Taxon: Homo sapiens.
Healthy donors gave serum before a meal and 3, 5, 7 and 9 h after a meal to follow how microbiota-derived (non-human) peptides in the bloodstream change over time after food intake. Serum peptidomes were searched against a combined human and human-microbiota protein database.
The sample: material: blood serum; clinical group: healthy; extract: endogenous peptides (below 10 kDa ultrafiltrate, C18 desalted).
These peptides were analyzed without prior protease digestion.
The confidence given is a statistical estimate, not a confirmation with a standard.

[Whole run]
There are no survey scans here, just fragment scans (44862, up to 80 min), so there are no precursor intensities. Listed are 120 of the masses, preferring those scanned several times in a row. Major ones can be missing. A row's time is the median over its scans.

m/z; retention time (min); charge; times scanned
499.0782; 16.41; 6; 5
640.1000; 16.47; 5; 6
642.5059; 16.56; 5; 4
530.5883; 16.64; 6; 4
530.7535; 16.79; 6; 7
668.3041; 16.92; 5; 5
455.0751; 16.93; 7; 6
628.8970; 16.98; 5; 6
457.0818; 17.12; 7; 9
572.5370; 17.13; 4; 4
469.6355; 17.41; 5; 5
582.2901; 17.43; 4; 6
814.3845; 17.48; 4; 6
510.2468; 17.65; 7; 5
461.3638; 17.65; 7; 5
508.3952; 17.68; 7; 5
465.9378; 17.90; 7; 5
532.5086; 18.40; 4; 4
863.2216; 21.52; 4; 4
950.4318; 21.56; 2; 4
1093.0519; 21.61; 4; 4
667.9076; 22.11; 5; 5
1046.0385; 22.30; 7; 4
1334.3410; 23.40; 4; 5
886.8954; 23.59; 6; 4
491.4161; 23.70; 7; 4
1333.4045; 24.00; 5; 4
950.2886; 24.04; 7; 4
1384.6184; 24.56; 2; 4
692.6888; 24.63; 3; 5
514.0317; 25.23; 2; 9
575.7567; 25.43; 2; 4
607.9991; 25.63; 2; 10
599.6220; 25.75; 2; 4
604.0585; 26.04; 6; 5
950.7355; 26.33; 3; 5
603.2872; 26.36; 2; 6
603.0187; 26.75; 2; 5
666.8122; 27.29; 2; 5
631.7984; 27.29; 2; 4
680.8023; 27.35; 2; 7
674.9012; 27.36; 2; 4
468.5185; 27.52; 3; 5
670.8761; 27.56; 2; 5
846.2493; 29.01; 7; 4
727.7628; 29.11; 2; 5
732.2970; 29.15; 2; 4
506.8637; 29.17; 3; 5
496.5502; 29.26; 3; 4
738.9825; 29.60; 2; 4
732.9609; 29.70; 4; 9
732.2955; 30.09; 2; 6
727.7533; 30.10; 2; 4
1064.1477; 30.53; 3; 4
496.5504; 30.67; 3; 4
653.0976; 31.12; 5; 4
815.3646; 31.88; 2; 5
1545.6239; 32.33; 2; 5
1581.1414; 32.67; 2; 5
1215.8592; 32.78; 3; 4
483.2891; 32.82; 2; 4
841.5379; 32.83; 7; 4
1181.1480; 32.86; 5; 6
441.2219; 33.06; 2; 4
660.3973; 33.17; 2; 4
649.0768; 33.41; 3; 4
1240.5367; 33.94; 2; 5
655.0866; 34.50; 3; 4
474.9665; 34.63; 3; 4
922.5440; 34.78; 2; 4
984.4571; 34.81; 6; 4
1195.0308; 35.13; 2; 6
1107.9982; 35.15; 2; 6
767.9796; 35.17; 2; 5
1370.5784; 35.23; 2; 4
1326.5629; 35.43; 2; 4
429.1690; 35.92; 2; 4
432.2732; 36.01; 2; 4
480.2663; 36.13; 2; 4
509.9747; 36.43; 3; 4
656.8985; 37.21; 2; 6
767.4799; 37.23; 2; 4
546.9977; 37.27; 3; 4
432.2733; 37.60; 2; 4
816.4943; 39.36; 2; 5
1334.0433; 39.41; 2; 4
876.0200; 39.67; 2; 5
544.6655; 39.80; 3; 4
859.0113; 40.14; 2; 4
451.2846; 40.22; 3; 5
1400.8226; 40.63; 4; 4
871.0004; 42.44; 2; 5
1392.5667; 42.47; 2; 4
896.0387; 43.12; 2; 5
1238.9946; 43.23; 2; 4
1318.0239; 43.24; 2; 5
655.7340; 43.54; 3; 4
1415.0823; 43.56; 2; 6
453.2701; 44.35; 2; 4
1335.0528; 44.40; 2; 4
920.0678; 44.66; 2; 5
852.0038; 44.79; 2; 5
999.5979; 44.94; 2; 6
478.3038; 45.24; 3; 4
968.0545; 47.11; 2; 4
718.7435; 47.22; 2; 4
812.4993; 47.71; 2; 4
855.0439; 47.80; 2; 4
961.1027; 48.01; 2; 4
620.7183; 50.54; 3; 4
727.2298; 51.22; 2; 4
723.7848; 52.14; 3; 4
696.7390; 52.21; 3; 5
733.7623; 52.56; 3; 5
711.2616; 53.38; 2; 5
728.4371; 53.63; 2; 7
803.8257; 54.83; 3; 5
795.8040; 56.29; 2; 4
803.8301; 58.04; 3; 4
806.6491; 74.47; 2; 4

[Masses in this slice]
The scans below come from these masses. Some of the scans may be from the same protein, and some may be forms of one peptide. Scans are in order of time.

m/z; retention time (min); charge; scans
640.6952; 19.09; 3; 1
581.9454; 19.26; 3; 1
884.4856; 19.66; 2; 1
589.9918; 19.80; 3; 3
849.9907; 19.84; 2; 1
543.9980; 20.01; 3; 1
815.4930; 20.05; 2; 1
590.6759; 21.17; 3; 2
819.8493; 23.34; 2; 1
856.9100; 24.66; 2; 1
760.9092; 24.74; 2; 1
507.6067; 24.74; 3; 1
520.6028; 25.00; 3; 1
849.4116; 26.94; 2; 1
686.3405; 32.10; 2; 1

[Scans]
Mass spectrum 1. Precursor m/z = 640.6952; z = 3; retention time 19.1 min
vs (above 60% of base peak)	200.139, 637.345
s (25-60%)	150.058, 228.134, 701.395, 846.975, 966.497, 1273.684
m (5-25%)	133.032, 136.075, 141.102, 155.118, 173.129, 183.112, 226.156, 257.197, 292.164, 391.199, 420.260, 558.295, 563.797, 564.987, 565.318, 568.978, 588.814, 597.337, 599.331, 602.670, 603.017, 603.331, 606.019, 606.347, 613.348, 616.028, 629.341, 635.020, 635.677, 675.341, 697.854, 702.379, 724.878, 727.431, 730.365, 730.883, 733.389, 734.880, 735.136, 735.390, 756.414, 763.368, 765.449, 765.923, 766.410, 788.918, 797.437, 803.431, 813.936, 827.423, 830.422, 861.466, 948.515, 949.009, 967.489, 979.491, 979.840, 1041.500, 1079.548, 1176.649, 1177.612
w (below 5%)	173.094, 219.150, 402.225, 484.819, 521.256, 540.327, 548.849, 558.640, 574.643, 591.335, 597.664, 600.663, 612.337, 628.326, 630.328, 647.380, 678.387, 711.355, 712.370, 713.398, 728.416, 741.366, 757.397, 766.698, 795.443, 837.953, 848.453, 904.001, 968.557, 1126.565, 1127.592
Call: NIYKKPPIYKQRESVG
Posterior probability: 99%
Protein: Dematin (DMTN, Q08495)
Assigned peaks: 675.341 is y6; 803.431 is y7; 402.225 is y7^2; 966.497 is y8; 1176.649 is y10; 588.814 is y10^2; 1273.684 is y11; 637.345 is y11^2; 701.395 is y12^2; 846.975 is y14^2; 564.987 is y14^3; 228.134 is b2; 391.199 is b3; 647.380 is b5; 765.449 is b12^2; 837.953 is y14-H2O^2; 678.387 is b11-H2O^2; 200.139 is a2; 635.020 is prec-NH3^3; 226.156 is int KP; 257.197 is int KK; 292.164 is int YK; 420.260 is int YKK; 136.075 is Imm-Y; 565.318 is y14^3 13C

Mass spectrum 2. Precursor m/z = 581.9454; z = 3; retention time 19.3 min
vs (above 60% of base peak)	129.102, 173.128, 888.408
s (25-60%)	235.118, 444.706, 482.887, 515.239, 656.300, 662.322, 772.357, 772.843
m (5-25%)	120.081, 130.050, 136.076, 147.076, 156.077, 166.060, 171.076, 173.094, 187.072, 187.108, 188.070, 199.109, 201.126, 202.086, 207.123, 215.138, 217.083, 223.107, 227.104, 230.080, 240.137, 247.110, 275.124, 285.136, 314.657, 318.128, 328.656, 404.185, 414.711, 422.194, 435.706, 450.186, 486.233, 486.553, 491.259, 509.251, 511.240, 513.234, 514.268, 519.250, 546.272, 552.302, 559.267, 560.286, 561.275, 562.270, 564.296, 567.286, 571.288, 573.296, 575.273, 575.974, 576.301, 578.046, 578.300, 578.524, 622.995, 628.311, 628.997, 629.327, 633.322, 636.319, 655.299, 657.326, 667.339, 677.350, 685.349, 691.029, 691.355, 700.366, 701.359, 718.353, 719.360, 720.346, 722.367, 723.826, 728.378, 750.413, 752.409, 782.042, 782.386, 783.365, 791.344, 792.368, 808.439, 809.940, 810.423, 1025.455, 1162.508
Call: SLPHFHHPETSRPDS
Posterior probability: 99%
Protein: Dematin (DMTN, Q08495)
Assigned peaks: 318.128 is y3; 662.322 is y6; 791.344 is y7; 888.408 is y8; 444.706 is y8^2; 1025.455 is y9; 513.234 is y9^2; 1162.508 is y10; 655.299 is y11^2; 723.826 is y12^2; 482.887 is y12^3; 772.357 is y13^2; 515.239 is y13^3; 201.126 is b2; 719.360 is b6; 435.706 is y8-H2O^2; 564.296 is b5-H2O; 701.359 is b6-H2O; 173.128 is a2; 422.194 is int HFH; 656.300 is int PHFHH; 120.081 is Imm-F

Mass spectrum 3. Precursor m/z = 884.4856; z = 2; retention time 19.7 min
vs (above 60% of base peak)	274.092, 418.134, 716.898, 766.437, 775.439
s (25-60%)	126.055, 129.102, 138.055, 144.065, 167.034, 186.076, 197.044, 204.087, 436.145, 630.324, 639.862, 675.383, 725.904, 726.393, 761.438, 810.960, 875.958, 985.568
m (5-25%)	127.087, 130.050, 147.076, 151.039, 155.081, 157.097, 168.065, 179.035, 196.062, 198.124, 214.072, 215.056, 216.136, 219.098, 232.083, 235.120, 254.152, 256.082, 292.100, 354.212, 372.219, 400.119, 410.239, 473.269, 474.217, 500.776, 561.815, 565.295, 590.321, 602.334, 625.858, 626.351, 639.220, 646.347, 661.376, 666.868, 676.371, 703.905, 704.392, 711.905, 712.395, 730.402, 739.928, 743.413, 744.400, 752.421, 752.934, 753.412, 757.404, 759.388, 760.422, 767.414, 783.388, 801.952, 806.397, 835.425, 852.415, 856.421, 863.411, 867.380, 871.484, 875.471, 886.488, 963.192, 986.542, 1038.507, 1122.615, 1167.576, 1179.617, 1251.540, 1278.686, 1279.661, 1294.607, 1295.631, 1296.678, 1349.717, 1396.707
Call: VGSKTKEGVVHGVATVAE
Posterior probability: 99%
Protein: Alpha-synuclein (SNCA, P37840)
Assigned peaks: 219.098 is y2; 646.347 is y7; 783.388 is y8; 157.097 is b2; 372.219 is b4; 473.269 is b5; 730.402 is b7; 886.488 is b9; 985.568 is b10; 1122.615 is b11; 561.815 is b11^2; 590.321 is b12^2; 639.862 is b13^2; 675.383 is b14^2; 725.904 is b15^2; 775.439 is b16^2; 810.960 is b17^2; 130.050 is y1-H2O; 1278.686 is y13-NH3; 354.212 is b4-H2O; 712.395 is b7-H2O; 666.868 is b14-NH3^2; 716.898 is b15-H2O^2; 766.437 is b16-H2O^2; 801.952 is b17-H2O^2; 129.102 is a2; 216.136 is a3; 875.471 is prec-H2O^2; 875.958 is prec-NH3^2

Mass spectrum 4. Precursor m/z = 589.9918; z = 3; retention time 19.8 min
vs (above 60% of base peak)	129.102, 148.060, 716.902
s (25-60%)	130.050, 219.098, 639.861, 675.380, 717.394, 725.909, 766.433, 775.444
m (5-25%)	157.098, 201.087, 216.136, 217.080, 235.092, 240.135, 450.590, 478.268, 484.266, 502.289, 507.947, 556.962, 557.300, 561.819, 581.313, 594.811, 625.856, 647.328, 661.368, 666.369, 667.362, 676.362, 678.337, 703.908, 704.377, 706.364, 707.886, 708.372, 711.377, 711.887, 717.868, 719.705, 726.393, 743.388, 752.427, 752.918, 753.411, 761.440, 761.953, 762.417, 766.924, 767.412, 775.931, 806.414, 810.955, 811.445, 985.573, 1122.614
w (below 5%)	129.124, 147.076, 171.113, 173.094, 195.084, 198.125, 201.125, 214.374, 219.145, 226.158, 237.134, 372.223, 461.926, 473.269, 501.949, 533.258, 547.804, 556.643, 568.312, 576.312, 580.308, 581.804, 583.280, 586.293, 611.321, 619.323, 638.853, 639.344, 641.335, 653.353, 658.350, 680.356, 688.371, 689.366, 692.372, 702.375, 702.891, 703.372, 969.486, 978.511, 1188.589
Same neutral mass as scan 3, at another charge and at about the same time. Recurring here: that scan's b11, b11^2, b13^2, b14^2, b15^2, b16^2, b17^2 and y2.
Call: VGSKTKEGVVHGVATVAE
Posterior probability: 99%
Protein: Alpha-synuclein (SNCA, P37840)
Assigned peaks: 148.060 is y1; 219.098 is y2; 157.098 is b2; 372.223 is b4; 473.269 is b5; 985.573 is b10; 1122.614 is b11; 561.819 is b11^2; 639.861 is b13^2; 675.380 is b14^2; 725.909 is b15^2; 775.444 is b16^2; 810.955 is b17^2; 130.050 is y1-H2O; 201.087 is y2-H2O; 639.344 is y13-H2O^2; 581.313 is b12-H2O^2; 581.804 is b12-NH3^2; 666.369 is b14-H2O^2; 716.902 is b15-H2O^2; 717.394 is b15-NH3^2; 766.433 is b16-H2O^2; 766.924 is b16-NH3^2; 129.102 is a2; 216.136 is a3; 171.113 is int VA; 173.094 is int AT; 201.125 is int TV; 237.134 is int VH

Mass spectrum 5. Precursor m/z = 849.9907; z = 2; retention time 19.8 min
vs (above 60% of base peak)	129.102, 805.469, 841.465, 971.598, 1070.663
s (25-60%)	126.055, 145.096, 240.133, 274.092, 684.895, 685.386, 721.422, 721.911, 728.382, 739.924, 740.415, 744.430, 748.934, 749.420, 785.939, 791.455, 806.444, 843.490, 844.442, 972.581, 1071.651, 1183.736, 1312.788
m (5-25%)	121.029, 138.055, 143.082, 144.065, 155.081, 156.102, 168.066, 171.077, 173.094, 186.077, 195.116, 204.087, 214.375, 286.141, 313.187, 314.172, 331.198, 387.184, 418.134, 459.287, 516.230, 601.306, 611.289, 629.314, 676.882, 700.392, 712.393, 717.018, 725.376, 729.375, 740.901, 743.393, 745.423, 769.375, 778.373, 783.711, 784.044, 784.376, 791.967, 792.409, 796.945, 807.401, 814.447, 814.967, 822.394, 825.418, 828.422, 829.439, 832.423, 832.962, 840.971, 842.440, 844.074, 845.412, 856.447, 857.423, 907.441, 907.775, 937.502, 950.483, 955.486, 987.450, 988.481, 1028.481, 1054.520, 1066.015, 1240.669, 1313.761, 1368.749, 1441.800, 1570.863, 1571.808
Call: KEEELVKVREKQLA
Posterior probability: 99%
Protein: Myosin-9 (MYH9, P35579)
Assigned peaks: 331.198 is y3; 459.287 is y4; 744.430 is y6; 843.490 is y7; 971.598 is y8; 1070.663 is y9; 1183.736 is y10; 1312.788 is y11; 721.422 is y12^2; 1570.863 is y13; 785.939 is y13^2; 387.184 is b3; 516.230 is b4; 629.314 is b5; 728.382 is b6; 1240.669 is b10; 684.895 is b11^2; 748.934 is b12^2; 805.469 is b13^2; 313.187 is y3-H2O; 314.172 is y3-NH3; 240.133 is b2-H2O; 739.924 is b12-H2O^2; 740.415 is b12-NH3^2; 796.945 is b13-NH3^2; 840.971 is prec-H2O^2; 841.465 is prec-NH3^2

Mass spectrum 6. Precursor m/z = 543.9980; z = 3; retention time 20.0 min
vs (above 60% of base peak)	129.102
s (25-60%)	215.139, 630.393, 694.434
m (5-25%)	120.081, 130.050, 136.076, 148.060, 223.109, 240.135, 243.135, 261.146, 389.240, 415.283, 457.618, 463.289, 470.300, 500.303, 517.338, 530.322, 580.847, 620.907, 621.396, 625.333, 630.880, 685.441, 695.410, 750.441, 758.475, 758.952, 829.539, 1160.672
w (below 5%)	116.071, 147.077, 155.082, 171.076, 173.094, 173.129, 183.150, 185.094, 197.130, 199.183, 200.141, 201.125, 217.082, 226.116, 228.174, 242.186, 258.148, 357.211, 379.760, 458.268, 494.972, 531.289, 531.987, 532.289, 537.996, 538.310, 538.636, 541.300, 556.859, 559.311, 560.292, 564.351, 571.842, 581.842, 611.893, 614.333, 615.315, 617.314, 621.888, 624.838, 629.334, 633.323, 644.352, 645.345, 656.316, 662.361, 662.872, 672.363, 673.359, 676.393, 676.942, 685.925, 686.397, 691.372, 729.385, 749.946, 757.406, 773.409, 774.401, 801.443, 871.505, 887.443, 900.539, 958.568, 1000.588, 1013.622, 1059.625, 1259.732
Call: LEKVTTEAKLKKLE
Posterior probability: 99%
Protein: Myosin-9 (MYH9, P35579)
Assigned peaks: 148.060 is y1; 261.146 is y2; 389.240 is y3; 517.338 is y4; 379.760 is y6^2; 829.539 is y7; 415.283 is y7^2; 1059.625 is y9; 530.322 is y9^2; 1160.672 is y10; 580.847 is y10^2; 1259.732 is y11; 630.393 is y11^2; 694.434 is y12^2; 463.289 is y12^3; 758.952 is y13^2; 243.135 is b2; 470.300 is b4; 801.443 is b7; 130.050 is y1-H2O; 500.303 is y4-NH3; 571.842 is y10-H2O^2; 685.925 is y12-NH3^2; 749.946 is y13-H2O^2; 750.441 is y13-NH3^2; 215.139 is a2; 537.996 is prec-H2O^3; 173.129 is int VT-CO; 200.141 is int AK; 201.125 is int VT; 242.186 is int KL; 357.211 is int EKV

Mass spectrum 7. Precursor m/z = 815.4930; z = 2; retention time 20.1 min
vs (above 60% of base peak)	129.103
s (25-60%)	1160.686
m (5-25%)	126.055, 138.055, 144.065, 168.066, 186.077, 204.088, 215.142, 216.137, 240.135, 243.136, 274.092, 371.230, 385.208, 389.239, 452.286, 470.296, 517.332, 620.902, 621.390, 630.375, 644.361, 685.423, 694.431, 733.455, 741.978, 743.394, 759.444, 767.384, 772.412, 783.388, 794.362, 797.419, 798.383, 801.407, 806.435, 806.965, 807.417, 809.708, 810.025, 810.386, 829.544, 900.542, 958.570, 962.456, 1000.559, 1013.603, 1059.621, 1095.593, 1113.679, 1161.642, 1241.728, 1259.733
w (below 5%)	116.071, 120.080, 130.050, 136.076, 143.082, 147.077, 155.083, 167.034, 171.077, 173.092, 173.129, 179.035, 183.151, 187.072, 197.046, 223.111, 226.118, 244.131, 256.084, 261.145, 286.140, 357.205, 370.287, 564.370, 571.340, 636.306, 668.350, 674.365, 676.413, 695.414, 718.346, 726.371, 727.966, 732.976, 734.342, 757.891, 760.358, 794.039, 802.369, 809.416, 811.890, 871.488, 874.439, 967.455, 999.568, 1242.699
Same neutral mass as scan 6, in a different charge state and at about the same time. The peaks in common include that scan's y2, y3, y4, y7, y9, y10, y11 and y12^2.
Call: LEKVTTEAKLKKLE
Posterior probability: 99%
Protein: Myosin-9 (MYH9, P35579)
Assigned peaks: 261.145 is y2; 389.239 is y3; 517.332 is y4; 829.544 is y7; 1059.621 is y9; 1160.686 is y10; 1259.733 is y11; 630.375 is y11^2; 694.431 is y12^2; 243.136 is b2; 371.230 is b3; 470.296 is b4; 571.340 is b5; 1000.559 is b9; 1241.728 is b11; 685.423 is b12^2; 741.978 is b13^2; 130.050 is y1-H2O; 452.286 is b4-H2O; 676.413 is b12-H2O^2; 733.455 is b13-NH3^2; 215.142 is a2; 806.965 is prec-NH3^2

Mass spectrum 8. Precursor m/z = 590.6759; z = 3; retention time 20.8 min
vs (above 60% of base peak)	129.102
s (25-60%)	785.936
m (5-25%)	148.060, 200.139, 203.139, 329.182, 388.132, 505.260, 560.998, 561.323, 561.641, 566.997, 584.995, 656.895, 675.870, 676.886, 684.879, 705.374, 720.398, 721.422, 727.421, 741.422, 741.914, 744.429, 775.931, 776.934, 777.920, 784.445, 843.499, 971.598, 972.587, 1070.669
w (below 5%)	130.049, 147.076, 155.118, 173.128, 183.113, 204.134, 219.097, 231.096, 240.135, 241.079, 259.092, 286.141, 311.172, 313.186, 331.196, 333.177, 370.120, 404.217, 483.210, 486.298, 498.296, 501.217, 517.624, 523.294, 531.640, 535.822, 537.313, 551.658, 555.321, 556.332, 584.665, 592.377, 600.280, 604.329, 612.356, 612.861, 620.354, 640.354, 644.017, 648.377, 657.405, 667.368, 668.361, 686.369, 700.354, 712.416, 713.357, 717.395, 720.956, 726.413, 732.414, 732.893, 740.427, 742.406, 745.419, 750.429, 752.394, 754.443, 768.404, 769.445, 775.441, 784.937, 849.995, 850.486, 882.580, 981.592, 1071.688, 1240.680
Against scan 5, this peptide measures about 71.04 Da heavier. Shared peaks include scan 5's y3, y6, y7, y8, y9, y12^2 and y13^2. Moved by the same mass, divided by the ion's charge: scan 5's b5 to 700.354 (b6 here), b12^2 to 784.445 (b13^2 here).
Call: AKEEELVKVREKQLA
Posterior probability: 99%
Protein: Myosin-9 (MYH9, P35579)
Assigned peaks: 203.139 is y2; 331.196 is y3; 744.429 is y6; 843.499 is y7; 971.598 is y8; 486.298 is y8^2; 1070.669 is y9; 592.377 is y10^2; 656.895 is y11^2; 721.422 is y12^2; 785.936 is y13^2; 849.995 is y14^2; 566.997 is y14^3; 200.139 is b2; 329.182 is b3; 700.354 is b6; 784.445 is b13^2; 313.186 is y3-H2O; 726.413 is y6-H2O; 727.421 is y6-NH3; 648.377 is y11-NH3^2; 712.416 is y12-H2O^2; 776.934 is y13-H2O^2; 183.113 is b2-NH3; 311.172 is b3-H2O; 775.441 is b13-H2O^2; 775.931 is b13-NH3^2; 584.665 is prec-H2O^3; 584.995 is prec-NH3^3; 388.132 is int EEE; 501.217 is int EEEL
Likely interfering peptide: EETKENEGFTVTAEGK (3+), giving 204.134 is y2; 259.092 is b2; 333.177 is y3; 505.260 is y5; 604.329 is y6; 705.374 is y7

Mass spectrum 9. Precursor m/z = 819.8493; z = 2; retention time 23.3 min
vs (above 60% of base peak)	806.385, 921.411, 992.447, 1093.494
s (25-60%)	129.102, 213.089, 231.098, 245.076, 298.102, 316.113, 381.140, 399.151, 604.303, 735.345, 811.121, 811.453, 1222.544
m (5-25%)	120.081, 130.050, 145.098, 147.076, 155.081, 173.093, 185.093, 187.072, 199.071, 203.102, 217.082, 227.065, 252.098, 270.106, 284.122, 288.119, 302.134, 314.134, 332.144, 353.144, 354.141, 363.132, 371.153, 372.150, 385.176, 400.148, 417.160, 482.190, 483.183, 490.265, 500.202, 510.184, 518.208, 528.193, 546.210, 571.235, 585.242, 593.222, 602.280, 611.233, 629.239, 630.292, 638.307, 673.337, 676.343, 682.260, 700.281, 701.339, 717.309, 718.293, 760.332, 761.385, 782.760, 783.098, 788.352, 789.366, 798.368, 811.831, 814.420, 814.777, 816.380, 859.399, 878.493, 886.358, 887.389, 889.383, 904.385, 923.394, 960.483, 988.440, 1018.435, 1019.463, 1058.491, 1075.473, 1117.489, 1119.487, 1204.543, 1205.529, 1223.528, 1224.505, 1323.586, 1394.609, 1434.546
Call: EDATETADAMNREVS
Posterior probability: 99%
Protein: Myosin-9 (MYH9, P35579)
Assigned peaks: 490.265 is y4; 604.303 is y5; 735.345 is y6; 806.385 is y7; 921.411 is y8; 992.447 is y9; 1093.494 is y10; 1222.544 is y11; 1323.586 is y12; 1394.609 is y13; 245.076 is b2; 316.113 is b3; 417.160 is b4; 546.210 is b5; 718.293 is b7; 789.366 is y7-NH3; 904.385 is y8-NH3; 1075.473 is y10-H2O; 1204.543 is y11-H2O; 1205.529 is y11-NH3; 227.065 is b2-H2O; 298.102 is b3-H2O; 399.151 is b4-H2O; 528.193 is b5-H2O; 629.239 is b6-H2O; 700.281 is b7-H2O; 886.358 is b9-H2O; 217.082 is a2; 288.119 is a3; 518.208 is a5; 145.098 is int AT-CO; 155.081 is int AT-H2O; 173.093 is int AT; 187.072 is int DA; 203.102 is int TE-CO; 213.089 is int TE-H2O; 231.098 is int TE; 284.122 is int ATE-H2O; 302.134 is int ATE; 314.134 is int TET-H2O; 332.144 is int TET

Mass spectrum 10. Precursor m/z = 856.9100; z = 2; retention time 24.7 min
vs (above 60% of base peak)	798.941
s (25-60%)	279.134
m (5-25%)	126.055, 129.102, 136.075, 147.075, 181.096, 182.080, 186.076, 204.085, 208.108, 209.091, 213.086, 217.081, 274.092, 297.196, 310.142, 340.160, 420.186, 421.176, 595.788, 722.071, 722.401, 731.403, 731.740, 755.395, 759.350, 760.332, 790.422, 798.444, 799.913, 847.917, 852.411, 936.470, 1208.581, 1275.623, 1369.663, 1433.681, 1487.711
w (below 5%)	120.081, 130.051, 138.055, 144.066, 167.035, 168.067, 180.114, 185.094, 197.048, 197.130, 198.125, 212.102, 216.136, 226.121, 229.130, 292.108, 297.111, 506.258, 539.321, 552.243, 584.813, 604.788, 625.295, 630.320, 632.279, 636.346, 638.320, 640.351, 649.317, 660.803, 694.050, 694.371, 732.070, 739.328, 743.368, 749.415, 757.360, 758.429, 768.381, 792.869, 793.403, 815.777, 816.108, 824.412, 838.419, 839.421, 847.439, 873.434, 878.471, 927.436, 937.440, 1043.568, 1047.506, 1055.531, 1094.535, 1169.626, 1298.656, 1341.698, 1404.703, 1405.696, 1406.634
Call: QPPDPNQPAKIETDY
Posterior probability: 99%
Protein: Dematin (DMTN, Q08495)
Assigned peaks: 182.080 is y1; 297.111 is y2; 768.381 is y6; 839.421 is y7; 936.470 is y8; 1275.623 is y11; 638.320 is y11^2; 1487.711 is y13; 792.869 is y14^2; 226.121 is b2; 1047.506 is y9-NH3; 208.108 is b2-H2O; 209.091 is b2-NH3; 420.186 is b4-H2O; 421.176 is b4-NH3; 632.279 is b6-NH3; 759.350 is b7-H2O; 760.332 is b7-NH3; 927.436 is b9-H2O; 1055.531 is b10-H2O; 584.813 is b11-H2O^2; 1298.656 is b12-NH3; 757.360 is b14-H2O^2; 198.125 is a2; 847.917 is prec-H2O^2; 297.196 is int PAK; 310.142 is int PPD; 340.160 is int PNQ; 539.321 is int PAKIE; 552.243 is int PDPNQ; 636.346 is int PNQPAK; 136.075 is Imm-Y

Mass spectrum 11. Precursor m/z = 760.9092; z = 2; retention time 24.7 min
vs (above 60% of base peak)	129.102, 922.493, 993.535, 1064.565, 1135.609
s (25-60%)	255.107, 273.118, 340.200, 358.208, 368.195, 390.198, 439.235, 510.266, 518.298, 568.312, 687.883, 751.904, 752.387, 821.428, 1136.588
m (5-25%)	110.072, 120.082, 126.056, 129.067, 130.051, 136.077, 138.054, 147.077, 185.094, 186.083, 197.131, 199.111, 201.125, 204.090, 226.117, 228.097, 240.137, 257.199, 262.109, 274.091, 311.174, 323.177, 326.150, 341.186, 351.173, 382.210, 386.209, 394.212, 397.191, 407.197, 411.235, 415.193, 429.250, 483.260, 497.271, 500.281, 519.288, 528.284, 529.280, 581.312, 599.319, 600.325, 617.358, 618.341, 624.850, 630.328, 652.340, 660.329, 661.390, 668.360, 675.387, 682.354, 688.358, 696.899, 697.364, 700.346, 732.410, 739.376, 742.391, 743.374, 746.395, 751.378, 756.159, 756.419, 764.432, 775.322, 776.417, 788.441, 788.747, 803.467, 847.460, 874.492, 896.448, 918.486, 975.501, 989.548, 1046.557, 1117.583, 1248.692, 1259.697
Call: GAGSIAAATGFVKKDQ
Posterior probability: 99%
Protein: Alpha-synuclein (SNCA, P37840)
Assigned peaks: 147.077 is y1; 390.198 is y3; 518.298 is y4; 617.358 is y5; 764.432 is y6; 922.493 is y8; 993.535 is y9; 497.271 is y9^2; 1064.565 is y10; 1135.609 is y11; 568.312 is y11^2; 1248.692 is y12; 624.850 is y12^2; 668.360 is y13^2; 732.410 is y15^2; 129.067 is b2; 273.118 is b4; 386.209 is b5; 528.284 is b7; 599.319 is b8; 1259.697 is b14; 687.883 is b15^2; 130.051 is y1-NH3; 500.281 is y4-H2O; 600.325 is y5-NH3; 1046.557 is y10-H2O; 1117.583 is y11-H2O; 688.358 is y14-NH3^2; 255.107 is b4-H2O; 368.195 is b5-H2O; 439.235 is b6-H2O; 510.266 is b7-H2O; 581.312 is b8-H2O; 682.354 is b9-H2O; 739.376 is b10-H2O; 358.208 is a5; 751.904 is prec-H2O^2; 752.387 is prec-NH3^2; 201.125 is int SI; 257.199 is int KK; 120.082 is Imm-F

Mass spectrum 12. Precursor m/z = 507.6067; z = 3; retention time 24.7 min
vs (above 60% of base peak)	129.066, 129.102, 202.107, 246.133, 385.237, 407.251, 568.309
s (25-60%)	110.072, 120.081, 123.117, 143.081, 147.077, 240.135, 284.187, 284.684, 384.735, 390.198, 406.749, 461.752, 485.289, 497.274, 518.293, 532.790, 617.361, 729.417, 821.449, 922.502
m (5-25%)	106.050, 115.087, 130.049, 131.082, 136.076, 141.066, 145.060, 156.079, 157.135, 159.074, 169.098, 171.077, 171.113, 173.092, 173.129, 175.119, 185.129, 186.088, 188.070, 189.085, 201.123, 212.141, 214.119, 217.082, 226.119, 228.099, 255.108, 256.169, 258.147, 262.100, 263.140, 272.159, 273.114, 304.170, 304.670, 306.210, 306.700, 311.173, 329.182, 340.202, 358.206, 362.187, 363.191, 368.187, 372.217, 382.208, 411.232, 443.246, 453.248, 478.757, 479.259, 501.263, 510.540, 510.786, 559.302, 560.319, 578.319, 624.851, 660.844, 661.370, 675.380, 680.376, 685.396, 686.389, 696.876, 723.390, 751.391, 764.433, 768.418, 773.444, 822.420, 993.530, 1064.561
The same neutral mass as scan 11, in a different charge state and at about the same time. The peaks in common include scan 11's y5, y6, y8, y9, y9^2, y10, y11^2 and y12^2.
Call: GAGSIAAATGFVKKDQ
Posterior probability: 99%
Protein: Alpha-synuclein (SNCA, P37840)
Assigned peaks: 147.077 is y1; 262.100 is y2; 390.198 is y3; 518.293 is y4; 617.361 is y5; 764.433 is y6; 821.449 is y7; 411.232 is y7^2; 922.502 is y8; 461.752 is y8^2; 993.530 is y9; 497.274 is y9^2; 1064.561 is y10; 532.790 is y10^2; 568.309 is y11^2; 624.851 is y12^2; 696.876 is y14^2; 129.066 is b2; 186.088 is b3; 273.114 is b4; 130.049 is y1-NH3; 501.263 is y4-NH3; 453.248 is y8-NH3^2; 559.302 is y11-H2O^2; 723.390 is y15-H2O^2; 255.108 is b4-H2O; 368.187 is b5-H2O; 214.119 is int AAA; 240.135 is int GSI-H2O; 258.147 is int GSI; 272.159 is int SIA; 329.182 is int AGSI; 120.081 is Imm-F

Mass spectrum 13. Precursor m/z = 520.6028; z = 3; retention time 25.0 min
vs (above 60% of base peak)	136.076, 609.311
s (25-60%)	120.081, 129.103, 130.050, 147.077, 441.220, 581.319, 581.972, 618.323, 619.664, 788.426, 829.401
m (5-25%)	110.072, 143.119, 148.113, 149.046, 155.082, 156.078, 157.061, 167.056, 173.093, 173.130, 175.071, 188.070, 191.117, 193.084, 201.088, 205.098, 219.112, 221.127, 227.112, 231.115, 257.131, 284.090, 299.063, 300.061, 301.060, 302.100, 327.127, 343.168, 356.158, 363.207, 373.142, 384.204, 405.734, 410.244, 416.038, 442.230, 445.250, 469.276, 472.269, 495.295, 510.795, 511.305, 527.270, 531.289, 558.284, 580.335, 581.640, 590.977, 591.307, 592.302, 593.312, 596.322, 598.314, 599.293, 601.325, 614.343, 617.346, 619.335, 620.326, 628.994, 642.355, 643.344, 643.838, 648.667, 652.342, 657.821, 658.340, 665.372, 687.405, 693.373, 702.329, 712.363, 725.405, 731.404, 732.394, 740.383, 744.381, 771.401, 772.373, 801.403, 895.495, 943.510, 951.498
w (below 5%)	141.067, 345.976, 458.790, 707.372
Call: [Acetyl]-ANRGPAYGLSREVQ
Posterior probability: 99%
Protein: Transgelin-2 (TAGLN2, P37802)
Assigned peaks: 147.077 is y1; 531.289 is y4; 618.323 is y5; 731.404 is y6; 788.426 is y7; 951.498 is y8; 384.204 is b3; 441.220 is b4; 609.311 is b6; 772.373 is b7; 829.401 is b8; 593.312 is b11^2; 657.821 is b12^2; 707.372 is b13^2; 130.050 is y1-NH3; 771.401 is y7-NH3; 658.340 is y12-NH3^2; 591.307 is b6-H2O; 581.319 is a6; 744.381 is a7; 801.403 is a8; 136.076 is Imm-Y

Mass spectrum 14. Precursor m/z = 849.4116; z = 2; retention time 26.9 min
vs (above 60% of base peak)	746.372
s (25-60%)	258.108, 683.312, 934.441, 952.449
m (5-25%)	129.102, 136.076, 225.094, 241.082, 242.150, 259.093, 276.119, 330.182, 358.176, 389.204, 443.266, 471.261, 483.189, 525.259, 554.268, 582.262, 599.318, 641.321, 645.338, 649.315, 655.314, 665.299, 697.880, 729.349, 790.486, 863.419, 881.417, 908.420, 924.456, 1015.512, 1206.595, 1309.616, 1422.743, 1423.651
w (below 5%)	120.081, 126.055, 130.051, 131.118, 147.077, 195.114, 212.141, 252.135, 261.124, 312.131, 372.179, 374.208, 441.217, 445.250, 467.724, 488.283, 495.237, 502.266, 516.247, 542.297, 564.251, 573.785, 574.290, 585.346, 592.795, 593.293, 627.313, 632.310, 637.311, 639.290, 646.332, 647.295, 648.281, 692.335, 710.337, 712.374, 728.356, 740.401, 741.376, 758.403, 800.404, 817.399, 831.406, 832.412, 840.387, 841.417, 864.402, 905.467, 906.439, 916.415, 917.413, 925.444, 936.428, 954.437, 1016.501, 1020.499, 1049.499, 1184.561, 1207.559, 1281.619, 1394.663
Call: SHSGNVTPTAPPYLQE
Posterior probability: 99%
Protein: Type 2 phosphatidylinositol 4,5-bisphosphate 4-phosphatase (PIP4P2, Q8N4L2)
Assigned peaks: 276.119 is y2; 389.204 is y3; 649.315 is y5; 746.372 is y6; 817.399 is y7; 1015.512 is y9; 225.094 is b2; 312.131 is b3; 483.189 is b5; 582.262 is b6; 683.312 is b7; 881.417 is b9; 441.217 is b9^2; 952.449 is b10; 1049.499 is b11; 525.259 is b11^2; 573.785 is b12^2; 1309.616 is b13; 655.314 is b13^2; 130.051 is y1-H2O; 258.108 is y2-H2O; 259.093 is y2-NH3; 372.179 is y3-NH3; 728.356 is y6-H2O; 729.349 is y6-NH3; 564.251 is b6-H2O; 665.299 is b7-H2O; 934.441 is b10-H2O; 467.724 is b10-H2O^2; 516.247 is b11-H2O^2; 554.268 is a6; 924.456 is a10; 1281.619 is a13; 195.114 is int PP; 242.150 is int LQ; 261.124 is int PY; 358.176 is int PPY; 374.208 is int PYL; 471.261 is int PPYL; 502.266 is int PYLQ; 599.318 is int PPYLQ; 627.313 is int PTAPPY; 136.076 is Imm-Y

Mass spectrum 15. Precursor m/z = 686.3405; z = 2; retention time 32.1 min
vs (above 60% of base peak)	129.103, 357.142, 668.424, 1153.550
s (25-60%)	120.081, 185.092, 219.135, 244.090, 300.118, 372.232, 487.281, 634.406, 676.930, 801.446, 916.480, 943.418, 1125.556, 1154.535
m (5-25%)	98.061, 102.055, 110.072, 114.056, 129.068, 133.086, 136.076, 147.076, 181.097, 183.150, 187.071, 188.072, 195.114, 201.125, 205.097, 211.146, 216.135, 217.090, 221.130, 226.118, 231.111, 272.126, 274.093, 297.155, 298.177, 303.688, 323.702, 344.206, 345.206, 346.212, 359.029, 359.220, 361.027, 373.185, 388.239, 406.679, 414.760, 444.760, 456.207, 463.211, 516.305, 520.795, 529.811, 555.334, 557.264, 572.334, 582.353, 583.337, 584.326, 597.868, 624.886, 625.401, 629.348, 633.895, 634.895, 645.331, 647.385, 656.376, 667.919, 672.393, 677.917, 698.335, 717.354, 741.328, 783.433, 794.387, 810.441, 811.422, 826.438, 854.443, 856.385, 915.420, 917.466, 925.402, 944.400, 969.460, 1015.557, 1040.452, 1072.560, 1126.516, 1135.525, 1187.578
Call: [Acetyl]-AADGVDERSPLLS
Posterior probability: 99%
Protein: Type 2 phosphatidylinositol 4,5-bisphosphate 4-phosphatase (PIP4P2, Q8N4L2)
Assigned peaks: 219.135 is y2; 516.305 is y5; 672.393 is y6; 801.446 is y7; 916.480 is y8; 1015.557 is y9; 1072.560 is y10; 1187.578 is y11; 114.056 is b1; 185.092 is b2; 300.118 is b3; 357.142 is b4; 456.207 is b5; 856.385 is b8; 943.418 is b9; 1040.452 is b10; 1153.550 is b11; 201.125 is y2-H2O; 783.433 is y7-H2O; 925.402 is b9-H2O; 463.211 is b9-H2O^2; 1135.525 is b11-H2O; 272.126 is a3; 915.420 is a9; 1125.556 is a11; 298.177 is int SPL; 373.185 is int ERS; 102.055 is Imm-E

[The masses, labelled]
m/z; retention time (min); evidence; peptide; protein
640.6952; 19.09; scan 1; NIYKKPPIYKQRESVG; DMTN
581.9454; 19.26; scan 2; SLPHFHHPETSRPDS; DMTN
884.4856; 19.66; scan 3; VGSKTKEGVVHGVATVAE; SNCA
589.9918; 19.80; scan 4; VGSKTKEGVVHGVATVAE; SNCA
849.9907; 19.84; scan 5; KEEELVKVREKQLA; MYH9
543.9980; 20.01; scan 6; LEKVTTEAKLKKLE; MYH9
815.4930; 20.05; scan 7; LEKVTTEAKLKKLE; MYH9
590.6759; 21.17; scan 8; AKEEELVKVREKQLA; MYH9
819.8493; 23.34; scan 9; EDATETADAMNREVS; MYH9
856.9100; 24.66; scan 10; QPPDPNQPAKIETDY; DMTN
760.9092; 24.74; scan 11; GAGSIAAATGFVKKDQ; SNCA
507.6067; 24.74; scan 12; GAGSIAAATGFVKKDQ; SNCA
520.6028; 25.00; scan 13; [Acetyl]-ANRGPAYGLSREVQ; TAGLN2
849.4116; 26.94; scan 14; SHSGNVTPTAPPYLQE; PIP4P2
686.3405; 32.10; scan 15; [Acetyl]-AADGVDERSPLLS; PIP4P2

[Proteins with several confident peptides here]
- Scans 1, 2 and 10: 3 peptides of Dematin (DMTN, Q08495). These scans cover residues 124-154 and 177-191 of its 405 residues.
- Scans 3, 4, 11 and 12: 2 peptides of Alpha-synuclein (SNCA, P37840). These scans cover residues 40-57 and 84-99 of its 140 residues.
- Scans 5, 6, 7, 8 and 9: 4 peptides of Myosin-9 (MYH9, P35579). These scans cover residues 849-863, 964-977 and 1901-1915 of its 1960 residues.
- Scans 14 and 15: 2 peptides of Type 2 phosphatidylinositol 4,5-bisphosphate 4-phosphatase (PIP4P2, Q8N4L2). These scans cover residues 2-14 and 16-31 of its 257 residues.